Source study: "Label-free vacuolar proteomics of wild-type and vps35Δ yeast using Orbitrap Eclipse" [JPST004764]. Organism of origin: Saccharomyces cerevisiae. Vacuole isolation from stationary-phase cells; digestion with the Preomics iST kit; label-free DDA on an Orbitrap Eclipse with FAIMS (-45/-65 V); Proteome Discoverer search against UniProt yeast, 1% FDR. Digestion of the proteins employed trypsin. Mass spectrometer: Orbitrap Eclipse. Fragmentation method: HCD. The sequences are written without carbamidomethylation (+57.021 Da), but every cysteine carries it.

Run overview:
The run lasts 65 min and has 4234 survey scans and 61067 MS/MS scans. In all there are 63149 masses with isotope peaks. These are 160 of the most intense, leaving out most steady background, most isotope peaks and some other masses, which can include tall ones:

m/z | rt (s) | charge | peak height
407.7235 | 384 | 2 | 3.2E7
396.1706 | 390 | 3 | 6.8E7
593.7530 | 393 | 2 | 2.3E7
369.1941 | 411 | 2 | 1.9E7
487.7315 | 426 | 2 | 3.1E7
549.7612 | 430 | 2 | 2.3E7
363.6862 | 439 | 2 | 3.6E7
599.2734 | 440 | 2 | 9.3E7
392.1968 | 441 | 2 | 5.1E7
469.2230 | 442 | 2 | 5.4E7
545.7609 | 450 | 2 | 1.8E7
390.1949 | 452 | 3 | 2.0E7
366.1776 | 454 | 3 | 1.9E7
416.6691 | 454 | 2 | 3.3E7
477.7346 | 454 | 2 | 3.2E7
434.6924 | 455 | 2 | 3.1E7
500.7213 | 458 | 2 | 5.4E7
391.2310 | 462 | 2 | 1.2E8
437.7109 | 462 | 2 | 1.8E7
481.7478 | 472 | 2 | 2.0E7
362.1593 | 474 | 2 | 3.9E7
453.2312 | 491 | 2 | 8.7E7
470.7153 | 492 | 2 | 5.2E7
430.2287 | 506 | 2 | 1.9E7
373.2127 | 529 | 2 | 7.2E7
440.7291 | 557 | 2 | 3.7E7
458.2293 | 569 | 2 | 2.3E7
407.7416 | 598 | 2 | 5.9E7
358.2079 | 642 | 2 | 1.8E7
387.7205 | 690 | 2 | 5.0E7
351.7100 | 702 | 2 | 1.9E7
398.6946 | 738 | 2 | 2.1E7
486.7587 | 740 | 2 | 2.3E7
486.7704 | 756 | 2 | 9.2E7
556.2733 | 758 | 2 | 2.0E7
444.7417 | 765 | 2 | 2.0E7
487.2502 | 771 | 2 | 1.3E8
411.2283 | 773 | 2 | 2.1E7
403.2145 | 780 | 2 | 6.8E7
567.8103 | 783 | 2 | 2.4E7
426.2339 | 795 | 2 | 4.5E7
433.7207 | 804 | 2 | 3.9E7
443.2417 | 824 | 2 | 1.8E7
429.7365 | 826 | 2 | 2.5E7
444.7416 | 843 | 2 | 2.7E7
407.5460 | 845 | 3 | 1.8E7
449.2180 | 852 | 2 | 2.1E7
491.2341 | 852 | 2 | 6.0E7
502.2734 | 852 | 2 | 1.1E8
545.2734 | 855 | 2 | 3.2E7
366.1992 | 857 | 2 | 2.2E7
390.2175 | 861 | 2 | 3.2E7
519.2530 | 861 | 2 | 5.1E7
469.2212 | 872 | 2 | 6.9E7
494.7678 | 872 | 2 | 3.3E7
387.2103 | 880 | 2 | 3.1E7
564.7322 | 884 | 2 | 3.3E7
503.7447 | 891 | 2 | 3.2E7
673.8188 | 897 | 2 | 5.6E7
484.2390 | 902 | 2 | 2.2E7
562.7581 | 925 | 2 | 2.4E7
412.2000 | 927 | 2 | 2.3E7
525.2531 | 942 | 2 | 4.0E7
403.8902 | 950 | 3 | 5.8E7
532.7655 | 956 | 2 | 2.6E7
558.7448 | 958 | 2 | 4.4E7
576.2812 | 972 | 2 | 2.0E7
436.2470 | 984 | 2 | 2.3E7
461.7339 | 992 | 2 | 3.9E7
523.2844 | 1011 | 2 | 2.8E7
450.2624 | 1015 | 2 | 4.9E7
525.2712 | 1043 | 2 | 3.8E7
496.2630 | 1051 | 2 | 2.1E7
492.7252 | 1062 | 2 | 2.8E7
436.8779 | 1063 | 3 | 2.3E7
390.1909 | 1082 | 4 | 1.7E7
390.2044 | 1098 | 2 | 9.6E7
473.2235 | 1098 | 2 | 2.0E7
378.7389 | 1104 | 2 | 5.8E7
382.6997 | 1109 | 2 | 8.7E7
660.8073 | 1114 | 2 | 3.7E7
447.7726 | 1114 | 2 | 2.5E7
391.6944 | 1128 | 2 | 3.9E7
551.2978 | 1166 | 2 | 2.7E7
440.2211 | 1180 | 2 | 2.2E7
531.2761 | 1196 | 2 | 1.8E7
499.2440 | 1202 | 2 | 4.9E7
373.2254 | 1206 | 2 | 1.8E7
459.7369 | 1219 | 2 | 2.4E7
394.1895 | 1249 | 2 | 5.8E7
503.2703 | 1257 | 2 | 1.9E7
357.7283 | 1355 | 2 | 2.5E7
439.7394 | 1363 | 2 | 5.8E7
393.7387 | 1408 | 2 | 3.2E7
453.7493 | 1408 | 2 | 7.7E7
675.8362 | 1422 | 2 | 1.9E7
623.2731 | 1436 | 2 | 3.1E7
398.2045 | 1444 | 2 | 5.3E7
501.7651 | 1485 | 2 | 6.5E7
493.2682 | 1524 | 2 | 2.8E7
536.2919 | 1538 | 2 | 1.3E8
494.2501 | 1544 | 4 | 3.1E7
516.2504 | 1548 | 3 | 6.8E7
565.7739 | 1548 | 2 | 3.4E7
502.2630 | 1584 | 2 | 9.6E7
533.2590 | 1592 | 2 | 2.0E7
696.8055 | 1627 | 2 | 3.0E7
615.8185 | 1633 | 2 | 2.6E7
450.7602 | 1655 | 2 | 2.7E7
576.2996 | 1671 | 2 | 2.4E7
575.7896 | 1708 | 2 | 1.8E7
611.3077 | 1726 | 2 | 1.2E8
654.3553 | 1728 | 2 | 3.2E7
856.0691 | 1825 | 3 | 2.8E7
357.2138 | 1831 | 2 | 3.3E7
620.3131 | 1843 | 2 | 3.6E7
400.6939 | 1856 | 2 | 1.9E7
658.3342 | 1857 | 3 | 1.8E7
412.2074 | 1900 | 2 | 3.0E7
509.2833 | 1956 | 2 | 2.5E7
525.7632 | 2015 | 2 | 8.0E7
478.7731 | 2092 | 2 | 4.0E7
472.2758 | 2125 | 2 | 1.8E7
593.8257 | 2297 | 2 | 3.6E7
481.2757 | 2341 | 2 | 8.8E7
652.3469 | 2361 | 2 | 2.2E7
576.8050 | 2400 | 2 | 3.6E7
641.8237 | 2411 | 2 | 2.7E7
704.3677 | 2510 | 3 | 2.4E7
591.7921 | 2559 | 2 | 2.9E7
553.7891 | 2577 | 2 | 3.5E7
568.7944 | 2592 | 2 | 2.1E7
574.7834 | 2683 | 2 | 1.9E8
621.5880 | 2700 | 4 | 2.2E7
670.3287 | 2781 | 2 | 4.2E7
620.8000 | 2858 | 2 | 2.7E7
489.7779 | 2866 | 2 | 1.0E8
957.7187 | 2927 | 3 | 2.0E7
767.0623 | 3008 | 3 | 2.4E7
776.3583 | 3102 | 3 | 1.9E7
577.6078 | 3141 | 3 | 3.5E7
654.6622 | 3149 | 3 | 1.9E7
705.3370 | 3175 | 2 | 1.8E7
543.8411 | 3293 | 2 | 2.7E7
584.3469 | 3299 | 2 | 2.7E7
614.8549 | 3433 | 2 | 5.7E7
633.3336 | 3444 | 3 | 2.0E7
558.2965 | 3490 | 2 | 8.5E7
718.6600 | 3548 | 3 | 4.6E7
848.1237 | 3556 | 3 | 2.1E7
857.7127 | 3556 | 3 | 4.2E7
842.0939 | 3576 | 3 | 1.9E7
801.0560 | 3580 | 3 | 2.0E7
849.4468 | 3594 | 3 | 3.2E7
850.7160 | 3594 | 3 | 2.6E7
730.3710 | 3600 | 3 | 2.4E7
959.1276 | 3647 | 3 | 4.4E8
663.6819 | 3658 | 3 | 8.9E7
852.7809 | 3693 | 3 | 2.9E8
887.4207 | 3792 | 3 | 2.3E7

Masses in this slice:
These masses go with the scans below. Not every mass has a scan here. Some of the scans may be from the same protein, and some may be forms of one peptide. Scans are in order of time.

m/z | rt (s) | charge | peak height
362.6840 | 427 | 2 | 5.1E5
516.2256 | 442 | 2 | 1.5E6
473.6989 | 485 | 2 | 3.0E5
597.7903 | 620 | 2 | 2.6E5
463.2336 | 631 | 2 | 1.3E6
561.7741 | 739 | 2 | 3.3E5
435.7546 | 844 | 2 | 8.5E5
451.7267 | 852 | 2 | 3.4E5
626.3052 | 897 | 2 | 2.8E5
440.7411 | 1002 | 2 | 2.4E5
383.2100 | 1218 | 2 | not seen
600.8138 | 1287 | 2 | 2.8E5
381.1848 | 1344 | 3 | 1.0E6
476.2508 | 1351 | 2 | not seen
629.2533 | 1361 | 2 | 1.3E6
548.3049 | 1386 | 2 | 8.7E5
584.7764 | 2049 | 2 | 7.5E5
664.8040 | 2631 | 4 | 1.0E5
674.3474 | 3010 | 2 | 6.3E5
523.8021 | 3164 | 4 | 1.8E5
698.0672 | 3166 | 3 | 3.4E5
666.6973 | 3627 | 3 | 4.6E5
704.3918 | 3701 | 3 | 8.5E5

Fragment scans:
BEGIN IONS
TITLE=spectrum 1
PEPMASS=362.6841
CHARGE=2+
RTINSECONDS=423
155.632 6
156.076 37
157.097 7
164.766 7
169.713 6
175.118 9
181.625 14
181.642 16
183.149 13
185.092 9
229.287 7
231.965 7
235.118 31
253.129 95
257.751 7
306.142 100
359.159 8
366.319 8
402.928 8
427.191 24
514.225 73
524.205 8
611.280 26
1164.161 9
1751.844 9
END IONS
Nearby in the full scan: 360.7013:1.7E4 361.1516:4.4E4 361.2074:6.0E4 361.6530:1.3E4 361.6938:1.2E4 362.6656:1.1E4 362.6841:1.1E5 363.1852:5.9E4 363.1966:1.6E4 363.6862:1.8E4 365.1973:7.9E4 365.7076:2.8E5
Marked peaks:
156.076: y1
157.097: internal PS-CO
183.149: a2
185.092: internal PS
235.118: y2-H2O
253.129: y2
306.142: y6++
427.191: y4
514.225: y5
611.280: y6
Best hit: LPSSSPH
Reliability: 0.99
Source protein: E3 ubiquitin-protein ligase RSP5 (RSP5, P39940)

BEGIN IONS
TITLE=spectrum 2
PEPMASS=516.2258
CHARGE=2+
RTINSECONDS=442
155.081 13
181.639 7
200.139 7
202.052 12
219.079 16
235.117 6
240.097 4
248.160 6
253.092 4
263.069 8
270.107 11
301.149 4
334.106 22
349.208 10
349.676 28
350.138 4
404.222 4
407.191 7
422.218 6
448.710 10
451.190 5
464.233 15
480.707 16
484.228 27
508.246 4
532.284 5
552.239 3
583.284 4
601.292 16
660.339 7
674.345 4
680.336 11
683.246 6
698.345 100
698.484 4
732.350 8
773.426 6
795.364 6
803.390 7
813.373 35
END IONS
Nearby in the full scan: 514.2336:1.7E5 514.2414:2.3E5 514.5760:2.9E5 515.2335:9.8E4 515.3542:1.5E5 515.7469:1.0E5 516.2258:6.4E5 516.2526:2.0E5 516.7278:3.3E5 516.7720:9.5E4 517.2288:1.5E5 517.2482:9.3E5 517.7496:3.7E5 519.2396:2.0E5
Marked peaks:
155.081: b2-CH4SO
219.079: b2
235.117: internal PH
248.160: y2
253.092: internal HD
263.069: internal M[Oxidation]D
270.107: b3-CH4SO
301.149: y5++
334.106: b3
349.208: y3
349.676: y6++
407.191: y7++
448.710: y8-CH4SO++
451.190: internal PHDT
464.233: y4
480.707: y8++
484.228: p-CH4SO++
552.239: internal PHDTT
583.284: y5-H2O
601.292: y5
680.336: y6-H2O
683.246: b6
698.345: y6
795.364: y7-H2O
813.373: y7
Best hit: AM[Oxidation]DPHDTTK
Reliability: 0.99
Source protein: NADH-cytochrome b5 reductase 1 (CBR1, P38626)

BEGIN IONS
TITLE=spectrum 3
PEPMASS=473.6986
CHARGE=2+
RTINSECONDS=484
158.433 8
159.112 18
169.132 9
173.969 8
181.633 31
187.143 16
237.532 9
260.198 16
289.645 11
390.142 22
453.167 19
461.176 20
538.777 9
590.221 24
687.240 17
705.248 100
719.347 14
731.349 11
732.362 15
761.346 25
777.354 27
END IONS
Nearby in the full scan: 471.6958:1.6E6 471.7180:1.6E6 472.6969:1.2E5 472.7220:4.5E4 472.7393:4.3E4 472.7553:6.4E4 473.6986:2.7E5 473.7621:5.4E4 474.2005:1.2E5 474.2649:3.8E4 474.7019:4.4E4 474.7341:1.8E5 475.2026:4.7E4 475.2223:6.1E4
Marked peaks:
390.142: y3
461.176: y4
590.221: y5
687.240: y6-H2O
705.248: y6
Best hit: AGIDEAHSM[Oxidation]
Reliability: 0.99
Source protein: 6,7-dimethyl-8-ribityllumazine synthase (RIB4, P50861)

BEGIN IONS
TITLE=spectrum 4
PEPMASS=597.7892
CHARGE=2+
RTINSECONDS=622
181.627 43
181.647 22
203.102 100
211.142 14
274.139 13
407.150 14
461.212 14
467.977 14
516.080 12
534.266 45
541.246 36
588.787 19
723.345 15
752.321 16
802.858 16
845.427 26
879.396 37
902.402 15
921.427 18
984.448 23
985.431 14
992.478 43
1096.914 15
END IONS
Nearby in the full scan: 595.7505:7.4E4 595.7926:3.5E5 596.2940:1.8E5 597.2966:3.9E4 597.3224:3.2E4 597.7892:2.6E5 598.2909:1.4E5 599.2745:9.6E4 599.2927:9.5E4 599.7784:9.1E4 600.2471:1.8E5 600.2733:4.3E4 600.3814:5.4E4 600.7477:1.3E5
Relative to scan 1, the neutral mass is about 470.21 Da heavier. Moved by the same mass, divided by the ion's charge: that scan's y2 to 723.345 (y7 here), y5 to 984.448 (y10 here), y6++ to 541.246 (y11++ here).
Marked peaks:
203.102: y2
211.142: b2
274.139: y3
541.246: y11++
588.787: p-H2O++
723.345: y7
879.396: y9-H2O
921.427: b9
984.448: y10
992.478: b10
Best hit: LPSSSPHSQAPS
Reliability: 0.80
Next best: other 0.20
Source protein: E3 ubiquitin-protein ligase RSP5 (RSP5, P39940), if the peptide is right

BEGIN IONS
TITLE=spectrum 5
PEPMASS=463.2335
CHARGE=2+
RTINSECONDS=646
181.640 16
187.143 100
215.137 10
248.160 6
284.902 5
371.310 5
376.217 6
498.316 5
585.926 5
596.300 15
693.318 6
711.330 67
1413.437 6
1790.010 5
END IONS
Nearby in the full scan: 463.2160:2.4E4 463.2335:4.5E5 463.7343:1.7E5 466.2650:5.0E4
Marked peaks:
187.143: a2
215.137: b2
248.160: y2
376.217: y3
596.300: y5
693.318: y6-H2O
711.330: y6
Best hit: TIDGYQTK
Reliability: 0.99
Source protein: E3 ubiquitin-protein ligase RSP5 (RSP5, P39940)

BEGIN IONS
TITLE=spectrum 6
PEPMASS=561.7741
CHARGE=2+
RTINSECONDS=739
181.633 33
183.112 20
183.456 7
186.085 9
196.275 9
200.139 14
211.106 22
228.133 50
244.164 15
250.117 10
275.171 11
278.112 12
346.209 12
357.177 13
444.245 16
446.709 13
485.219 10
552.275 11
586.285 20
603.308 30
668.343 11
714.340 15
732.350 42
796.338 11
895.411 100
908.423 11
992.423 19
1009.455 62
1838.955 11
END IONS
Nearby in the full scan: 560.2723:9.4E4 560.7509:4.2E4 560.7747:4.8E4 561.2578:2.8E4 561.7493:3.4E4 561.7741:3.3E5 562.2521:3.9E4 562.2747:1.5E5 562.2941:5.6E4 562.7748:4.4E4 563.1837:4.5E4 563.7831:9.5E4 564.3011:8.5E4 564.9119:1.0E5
Marked peaks:
200.139: a2
211.106: b2-NH3
228.133: b2
250.117: internal NY-CO
275.171: y2
278.112: internal NY
346.209: y3
586.285: y5-NH3
603.308: y5
714.340: y6-H2O
732.350: y6
895.411: y7
992.423: y8-NH3
1009.455: y8
Best hit: INYEQEAQK
Reliability: 0.99
Source protein: Chromatin structure-remodeling complex protein RSC8 (RSC8, P43609)

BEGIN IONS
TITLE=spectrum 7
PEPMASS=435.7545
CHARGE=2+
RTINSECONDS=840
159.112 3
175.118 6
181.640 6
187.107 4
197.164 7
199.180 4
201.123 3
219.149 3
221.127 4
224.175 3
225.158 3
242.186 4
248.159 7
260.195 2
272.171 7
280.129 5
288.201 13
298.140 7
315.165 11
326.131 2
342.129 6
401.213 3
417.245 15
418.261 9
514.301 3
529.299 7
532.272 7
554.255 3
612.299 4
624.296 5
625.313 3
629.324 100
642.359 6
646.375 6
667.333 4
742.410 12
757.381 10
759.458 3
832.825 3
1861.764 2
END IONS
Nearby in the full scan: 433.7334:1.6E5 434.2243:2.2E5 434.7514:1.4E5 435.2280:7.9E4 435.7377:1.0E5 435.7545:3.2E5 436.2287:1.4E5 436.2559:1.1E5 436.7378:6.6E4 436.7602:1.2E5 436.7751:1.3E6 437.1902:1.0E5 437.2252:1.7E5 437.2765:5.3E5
Marked peaks:
175.118: y1
224.175: b2-H2O
225.158: b2-NH3
242.186: b2
288.201: y2
315.165: y5++
342.129: internal PDE
417.245: y3
532.272: y4
612.299: y5-NH3
629.324: y5
742.410: y6
Best hit: KLPDELR
Reliability: 0.99
Source protein: Putative glucokinase-2 (EMI2, Q04409)

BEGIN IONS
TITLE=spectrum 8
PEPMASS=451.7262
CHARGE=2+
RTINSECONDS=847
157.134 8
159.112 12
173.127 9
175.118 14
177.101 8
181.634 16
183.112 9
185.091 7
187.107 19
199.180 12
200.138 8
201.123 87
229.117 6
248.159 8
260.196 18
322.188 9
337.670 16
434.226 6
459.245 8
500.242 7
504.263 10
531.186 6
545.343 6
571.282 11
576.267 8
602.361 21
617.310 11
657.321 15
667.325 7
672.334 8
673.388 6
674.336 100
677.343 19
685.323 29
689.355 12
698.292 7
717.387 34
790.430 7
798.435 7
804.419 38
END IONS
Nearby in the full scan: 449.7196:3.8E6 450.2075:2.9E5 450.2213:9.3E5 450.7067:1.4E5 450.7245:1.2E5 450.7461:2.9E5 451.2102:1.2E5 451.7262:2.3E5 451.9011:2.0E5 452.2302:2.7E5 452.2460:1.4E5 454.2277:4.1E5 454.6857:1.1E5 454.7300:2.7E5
Marked peaks:
175.118: y1
201.123: a2
229.117: b2
322.188: y2
337.670: y6++
459.245: y3
617.310: y5
674.336: y6
Best hit: DLGGTHFR
Reliability: 0.98
Source protein: Putative glucokinase-2 (EMI2, Q04409)

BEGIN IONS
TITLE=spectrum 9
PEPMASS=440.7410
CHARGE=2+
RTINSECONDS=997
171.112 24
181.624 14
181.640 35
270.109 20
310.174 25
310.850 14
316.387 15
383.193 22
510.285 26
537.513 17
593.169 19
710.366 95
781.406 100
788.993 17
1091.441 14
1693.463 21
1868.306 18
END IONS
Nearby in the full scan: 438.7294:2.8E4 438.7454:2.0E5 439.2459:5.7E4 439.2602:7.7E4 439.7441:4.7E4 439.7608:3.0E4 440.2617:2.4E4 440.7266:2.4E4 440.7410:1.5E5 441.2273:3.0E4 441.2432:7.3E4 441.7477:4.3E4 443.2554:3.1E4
Marked peaks:
171.112: b2
310.174: y2
510.285: y4
710.366: y6
781.406: y7
Best hit: VAAESLYK
Reliability: 0.99
Source protein: E3 ubiquitin-protein ligase RSP5 (RSP5, P39940)

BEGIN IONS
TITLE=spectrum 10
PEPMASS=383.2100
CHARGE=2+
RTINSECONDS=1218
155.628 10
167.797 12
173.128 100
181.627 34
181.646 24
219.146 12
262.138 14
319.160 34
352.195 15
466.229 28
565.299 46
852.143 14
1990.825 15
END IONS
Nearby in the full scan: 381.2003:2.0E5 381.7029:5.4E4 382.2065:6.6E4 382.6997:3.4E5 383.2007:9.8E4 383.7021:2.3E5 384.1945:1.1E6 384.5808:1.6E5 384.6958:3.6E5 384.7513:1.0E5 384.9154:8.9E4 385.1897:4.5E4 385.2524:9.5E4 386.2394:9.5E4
Marked peaks:
173.128: a2
262.138: y2
319.160: y3
466.229: y4
565.299: y5
Best hit: SIVFGDK
Reliability: 0.99
Source protein: Ubiquitin carboxyl-terminal hydrolase 6 (UBP6, P43593)

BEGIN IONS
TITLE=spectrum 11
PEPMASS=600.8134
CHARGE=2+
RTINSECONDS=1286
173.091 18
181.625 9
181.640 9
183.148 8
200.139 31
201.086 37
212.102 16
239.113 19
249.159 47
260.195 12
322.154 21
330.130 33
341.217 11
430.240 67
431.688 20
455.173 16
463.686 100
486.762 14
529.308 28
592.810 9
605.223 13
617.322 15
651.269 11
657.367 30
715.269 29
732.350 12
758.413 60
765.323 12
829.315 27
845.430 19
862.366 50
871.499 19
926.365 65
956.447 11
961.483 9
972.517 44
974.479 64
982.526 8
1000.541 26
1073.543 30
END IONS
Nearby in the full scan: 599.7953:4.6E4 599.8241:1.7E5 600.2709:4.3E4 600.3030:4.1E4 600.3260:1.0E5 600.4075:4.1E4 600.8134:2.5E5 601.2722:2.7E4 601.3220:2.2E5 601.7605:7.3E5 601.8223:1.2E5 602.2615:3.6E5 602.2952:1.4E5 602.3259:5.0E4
Marked peaks:
173.091: a2
201.086: b2
330.130: b3
430.240: y4
529.308: y5
657.367: y6
758.413: y7
871.499: y8
982.526: y9-H2O
1000.541: y9
Best hit: AEELTQVPSAR
Reliability: 0.99
Source protein: Ubiquitin carboxyl-terminal hydrolase 6 (UBP6, P43593)

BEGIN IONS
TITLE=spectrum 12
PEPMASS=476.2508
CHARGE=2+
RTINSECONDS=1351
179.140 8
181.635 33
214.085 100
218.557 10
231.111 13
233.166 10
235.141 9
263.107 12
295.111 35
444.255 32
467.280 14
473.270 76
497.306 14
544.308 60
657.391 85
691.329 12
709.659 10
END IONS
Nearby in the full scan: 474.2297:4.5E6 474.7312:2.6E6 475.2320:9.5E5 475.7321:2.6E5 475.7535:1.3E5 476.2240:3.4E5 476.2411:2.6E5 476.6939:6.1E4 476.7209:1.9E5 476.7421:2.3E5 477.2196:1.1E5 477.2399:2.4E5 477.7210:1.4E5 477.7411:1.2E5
Marked peaks: -
Best hit: no confident match

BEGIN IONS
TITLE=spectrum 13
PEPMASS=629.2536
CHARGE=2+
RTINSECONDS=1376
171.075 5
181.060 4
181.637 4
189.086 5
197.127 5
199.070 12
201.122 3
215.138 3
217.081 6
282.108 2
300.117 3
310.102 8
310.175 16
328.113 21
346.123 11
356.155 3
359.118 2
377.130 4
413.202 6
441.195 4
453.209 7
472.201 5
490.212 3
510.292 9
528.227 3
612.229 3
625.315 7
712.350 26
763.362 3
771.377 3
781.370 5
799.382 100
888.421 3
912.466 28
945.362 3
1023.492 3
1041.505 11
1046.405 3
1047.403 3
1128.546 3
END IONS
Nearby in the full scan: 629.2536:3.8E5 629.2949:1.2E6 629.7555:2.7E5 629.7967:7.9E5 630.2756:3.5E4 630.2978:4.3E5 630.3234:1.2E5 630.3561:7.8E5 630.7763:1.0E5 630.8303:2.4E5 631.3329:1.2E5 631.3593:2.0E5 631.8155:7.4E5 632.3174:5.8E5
Marked peaks:
356.155: y3
453.209: y4
945.362: y8
1046.405: y9
1047.403: y9 iso1
Best hit: NPTDDDFPHEA
Reliability: 0.80
Next best: other 0.20
Source protein: Golgi apparatus membrane protein TVP18 (TVP18, Q04767), if the peptide is right

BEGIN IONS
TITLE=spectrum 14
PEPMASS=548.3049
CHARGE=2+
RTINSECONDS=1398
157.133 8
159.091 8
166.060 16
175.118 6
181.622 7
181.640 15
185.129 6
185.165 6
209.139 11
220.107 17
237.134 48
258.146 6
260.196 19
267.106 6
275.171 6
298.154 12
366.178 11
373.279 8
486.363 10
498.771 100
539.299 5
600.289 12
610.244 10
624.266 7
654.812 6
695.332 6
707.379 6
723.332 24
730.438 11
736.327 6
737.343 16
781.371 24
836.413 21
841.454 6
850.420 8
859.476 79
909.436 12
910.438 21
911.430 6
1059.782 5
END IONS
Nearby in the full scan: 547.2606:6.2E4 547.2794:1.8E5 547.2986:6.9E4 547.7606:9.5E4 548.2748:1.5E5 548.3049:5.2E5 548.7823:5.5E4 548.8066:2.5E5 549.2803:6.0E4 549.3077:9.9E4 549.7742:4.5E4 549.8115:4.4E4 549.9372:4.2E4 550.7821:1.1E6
Marked peaks:
209.139: a2
237.134: b2
260.196: y2
267.106: internal HE
366.178: b3
373.279: y3
486.363: y4
498.771: y8++
539.299: p-H2O++
610.244: b5
695.332: a6
723.332: b6
730.438: y6
836.413: b7
841.454: y7-H2O
859.476: y7
Best hit: VHEEDILLK
Reliability: 0.99
Source protein: NADH-cytochrome b5 reductase 1 (CBR1, P38626)

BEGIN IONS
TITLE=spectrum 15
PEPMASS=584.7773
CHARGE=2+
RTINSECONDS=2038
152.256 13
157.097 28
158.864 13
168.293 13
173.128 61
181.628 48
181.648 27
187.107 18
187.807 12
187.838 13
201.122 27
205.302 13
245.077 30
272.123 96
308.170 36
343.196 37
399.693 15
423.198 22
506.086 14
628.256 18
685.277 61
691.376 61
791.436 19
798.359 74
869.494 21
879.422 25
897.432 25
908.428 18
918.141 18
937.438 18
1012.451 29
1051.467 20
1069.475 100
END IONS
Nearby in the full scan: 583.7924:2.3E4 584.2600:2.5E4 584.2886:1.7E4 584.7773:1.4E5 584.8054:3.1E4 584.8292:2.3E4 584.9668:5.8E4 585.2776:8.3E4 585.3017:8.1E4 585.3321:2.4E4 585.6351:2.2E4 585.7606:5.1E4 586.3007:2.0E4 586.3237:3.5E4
Marked peaks:
157.097: b2
245.077: y2-H2O
272.123: b3
308.170: internal LGH
423.198: internal GHLD
628.256: y5
685.277: y6
791.436: b8
798.359: y7
879.422: y8-H2O
897.432: y8
1012.451: y9
1051.467: y10-H2O
1069.475: y10
Best hit: VGDVLGHLDED
Reliability: 0.99
Source protein: E3 ubiquitin-protein ligase RSP5 (RSP5, P39940)

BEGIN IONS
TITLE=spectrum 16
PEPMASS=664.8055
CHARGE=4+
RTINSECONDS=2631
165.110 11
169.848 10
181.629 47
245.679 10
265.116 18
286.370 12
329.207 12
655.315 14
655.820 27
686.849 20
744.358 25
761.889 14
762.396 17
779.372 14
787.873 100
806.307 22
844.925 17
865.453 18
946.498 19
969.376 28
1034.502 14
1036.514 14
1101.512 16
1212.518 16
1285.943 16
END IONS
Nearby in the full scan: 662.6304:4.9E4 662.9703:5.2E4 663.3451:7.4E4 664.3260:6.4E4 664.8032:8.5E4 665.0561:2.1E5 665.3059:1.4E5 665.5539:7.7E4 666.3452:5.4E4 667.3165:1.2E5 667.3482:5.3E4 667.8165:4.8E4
Marked peaks:
686.849: y12++
744.358: y13++
779.372: y14-NH3++
787.873: y14++
806.307: b7
946.498: y8
969.376: b8
Best hit: GSTM[Oxidation]HFEYISDSTTHALMNLQEK
Reliability: 0.90
Source protein: 6,7-dimethyl-8-ribityllumazine synthase (RIB4, P50861)

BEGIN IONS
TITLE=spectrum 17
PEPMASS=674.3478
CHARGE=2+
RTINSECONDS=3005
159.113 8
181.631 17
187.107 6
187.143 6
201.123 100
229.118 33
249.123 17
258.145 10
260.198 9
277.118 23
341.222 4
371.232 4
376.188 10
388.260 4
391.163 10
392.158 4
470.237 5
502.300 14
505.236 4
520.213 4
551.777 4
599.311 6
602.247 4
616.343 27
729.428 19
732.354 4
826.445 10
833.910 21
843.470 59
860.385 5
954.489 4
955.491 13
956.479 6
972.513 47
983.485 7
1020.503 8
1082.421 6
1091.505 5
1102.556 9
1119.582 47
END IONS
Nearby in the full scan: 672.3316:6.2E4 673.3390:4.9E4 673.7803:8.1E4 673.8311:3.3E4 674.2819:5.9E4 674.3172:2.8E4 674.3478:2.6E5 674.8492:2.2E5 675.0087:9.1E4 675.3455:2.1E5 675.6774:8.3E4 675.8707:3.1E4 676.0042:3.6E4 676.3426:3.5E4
Marked peaks:
201.123: a2
229.118: b2
249.123: internal FE-CO
260.198: y2
277.118: internal FE
371.232: y3-NH3
376.188: b3
388.260: y3
391.163: internal FEN
470.237: internal LNNQ
502.300: y4
505.236: b4
551.777: y9-NH3++
599.311: y5-NH3
602.247: b5-NH3
616.343: y5
729.428: y6
732.354: b6
826.445: y7-NH3
843.470: y7
955.491: y8-NH3
972.513: y8
1102.556: y9-NH3
1119.582: y9
Best hit: DIFENLNNQLK
Reliability: 0.99
Source protein: Reduced viability upon starvation protein 161 (RVS161, P25343)

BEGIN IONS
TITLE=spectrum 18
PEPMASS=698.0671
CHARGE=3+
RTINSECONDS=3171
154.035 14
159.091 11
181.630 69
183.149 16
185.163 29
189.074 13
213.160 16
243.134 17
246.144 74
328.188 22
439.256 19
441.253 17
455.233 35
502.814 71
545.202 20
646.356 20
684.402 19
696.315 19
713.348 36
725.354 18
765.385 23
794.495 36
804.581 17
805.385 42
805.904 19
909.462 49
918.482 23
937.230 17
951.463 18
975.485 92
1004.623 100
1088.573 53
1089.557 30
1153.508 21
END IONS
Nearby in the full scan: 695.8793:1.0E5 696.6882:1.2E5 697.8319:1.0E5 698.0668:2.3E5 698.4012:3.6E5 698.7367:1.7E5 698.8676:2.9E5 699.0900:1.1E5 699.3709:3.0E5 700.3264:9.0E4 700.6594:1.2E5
Marked peaks:
328.188: internal DVL
502.814: y9++
794.495: y7
805.385: b8
918.482: b9
975.485: b10
1004.623: y9
1088.573: b11
Best hit: GLPHADDVLGLPIGQHIVIK
Reliability: 0.90
Source protein: NADH-cytochrome b5 reductase 1 (CBR1, P38626)

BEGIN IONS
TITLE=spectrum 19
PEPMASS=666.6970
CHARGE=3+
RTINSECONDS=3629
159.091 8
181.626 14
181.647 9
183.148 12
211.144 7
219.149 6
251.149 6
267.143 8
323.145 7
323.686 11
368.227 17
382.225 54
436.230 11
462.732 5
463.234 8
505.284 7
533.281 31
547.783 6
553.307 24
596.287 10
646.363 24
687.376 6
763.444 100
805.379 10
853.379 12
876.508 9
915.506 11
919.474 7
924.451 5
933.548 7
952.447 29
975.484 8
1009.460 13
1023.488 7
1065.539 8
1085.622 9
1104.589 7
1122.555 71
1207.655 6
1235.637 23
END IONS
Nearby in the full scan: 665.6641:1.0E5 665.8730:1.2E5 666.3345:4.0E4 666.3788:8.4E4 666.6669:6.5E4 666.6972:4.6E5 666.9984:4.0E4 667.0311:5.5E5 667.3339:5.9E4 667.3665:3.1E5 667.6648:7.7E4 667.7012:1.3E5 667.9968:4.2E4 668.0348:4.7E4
Marked peaks:
183.148: internal LP-CO
211.144: internal LP
251.149: internal HI
323.145: internal GQH
368.227: y3
382.225: y7++
436.230: internal IGQH
533.281: internal PIGQH
553.307: y5
646.363: internal PIGQHI
763.444: y7
853.379: b8
924.451: a9
933.548: y9
952.447: b9
1065.539: b10
1122.555: b11
1235.637: b12
Best hit: FGLPHADDVLGLPIGQHIV
Reliability: 0.90
Source protein: NADH-cytochrome b5 reductase 1 (CBR1, P38626)

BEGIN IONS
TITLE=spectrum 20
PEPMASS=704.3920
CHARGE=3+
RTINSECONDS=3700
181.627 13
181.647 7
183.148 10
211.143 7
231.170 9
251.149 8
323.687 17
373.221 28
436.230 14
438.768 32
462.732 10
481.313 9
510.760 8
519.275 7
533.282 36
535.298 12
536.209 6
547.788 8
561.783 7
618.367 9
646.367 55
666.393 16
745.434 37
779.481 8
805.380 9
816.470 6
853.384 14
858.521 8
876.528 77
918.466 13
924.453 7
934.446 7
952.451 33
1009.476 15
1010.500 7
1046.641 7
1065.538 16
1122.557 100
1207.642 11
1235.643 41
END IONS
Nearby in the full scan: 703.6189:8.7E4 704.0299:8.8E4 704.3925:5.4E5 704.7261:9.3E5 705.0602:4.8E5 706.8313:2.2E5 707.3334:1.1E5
Compared with scan 19, the neutral mass is about 113.09 Da heavier. Recurring here: scan 19's b8, b9, b10, b11 and b12. Shifted by that mass, divided by the ion's charge: scan 19's y3 to 481.313 (y4 here), y5 to 666.393 (y6 here), y7 to 876.528 (y8 here), y7++ to 438.768 (y8++ here), y9 to 1046.641 (y10 here).
Marked peaks:
183.148: internal LP-CO
211.143: internal LP
231.170: y2
251.149: internal HI
436.230: internal IGQH
438.768: y8++
481.313: y4
533.282: internal PIGQH
536.209: internal PHADD
561.783: b11++
646.367: internal PIGQHI
666.393: y6
779.481: y7
853.384: b8
876.528: y8
924.453: a9
934.446: b9-H2O
952.451: b9
1046.641: y10
1065.538: b10
1122.557: b11
1207.642: a12
1235.643: b12
Best hit: FGLPHADDVLGLPIGQHIVI
Reliability: 0.90
Source protein: NADH-cytochrome b5 reductase 1 (CBR1, P38626)

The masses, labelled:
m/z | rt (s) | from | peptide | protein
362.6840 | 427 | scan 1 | LPSSSPH | RSP5
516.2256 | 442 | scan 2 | AM[Oxidation]DPHDTTK | CBR1
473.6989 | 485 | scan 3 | AGIDEAHSM[Oxidation] | RIB4
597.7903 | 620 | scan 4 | LPSSSPHSQAPS (uncertain) | RSP5, if the peptide is right
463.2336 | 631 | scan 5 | TIDGYQTK | RSP5
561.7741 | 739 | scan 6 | INYEQEAQK | RSC8
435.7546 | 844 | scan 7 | KLPDELR | EMI2
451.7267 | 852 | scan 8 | DLGGTHFR | EMI2
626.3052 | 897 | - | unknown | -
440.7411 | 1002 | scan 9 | VAAESLYK | RSP5
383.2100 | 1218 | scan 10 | SIVFGDK | UBP6
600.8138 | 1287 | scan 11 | AEELTQVPSAR | UBP6
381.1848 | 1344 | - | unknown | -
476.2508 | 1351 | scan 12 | unknown | -
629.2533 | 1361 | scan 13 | NPTDDDFPHEA (uncertain) | TVP18, if the peptide is right
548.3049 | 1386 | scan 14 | VHEEDILLK | CBR1
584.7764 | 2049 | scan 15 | VGDVLGHLDED | RSP5
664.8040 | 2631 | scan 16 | GSTM[Oxidation]HFEYISDSTTHALMNLQEK | RIB4
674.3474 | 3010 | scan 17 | DIFENLNNQLK | RVS161
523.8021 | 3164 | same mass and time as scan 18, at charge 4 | GLPHADDVLGLPIGQHIVIK | CBR1
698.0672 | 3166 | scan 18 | GLPHADDVLGLPIGQHIVIK | CBR1
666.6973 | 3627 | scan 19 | FGLPHADDVLGLPIGQHIV | CBR1
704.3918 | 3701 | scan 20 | FGLPHADDVLGLPIGQHIVI | CBR1

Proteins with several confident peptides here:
- Scans 1, 5, 9 and 15: 4 peptides of E3 ubiquitin-protein ligase RSP5 (RSP5, P39940). These scans cover residues 10-17, 31-38, 91-101 and 138-144 of its 809 residues. Scan 4 may belong here too.
- Scans 2, 14, 18, 19 and 20: 5 peptides of NADH-cytochrome b5 reductase 1 (CBR1, P38626). These scans cover residues 60-80, 169-177 and 185-193 of its 284 residues.
- Scans 3 and 16: 2 peptides of 6,7-dimethyl-8-ribityllumazine synthase (RIB4, P50861). These scans cover residues 94-116 and 138-146 of its 169 residues.
- Scans 7 and 8: 2 peptides of Putative glucokinase-2 (EMI2, Q04409). These scans cover residues 85-92 and 267-273 of its 500 residues.
- Scans 10 and 11: 2 peptides of Ubiquitin carboxyl-terminal hydrolase 6 (UBP6, P43593). These scans cover residues 34-44 and 222-228 of its 499 residues.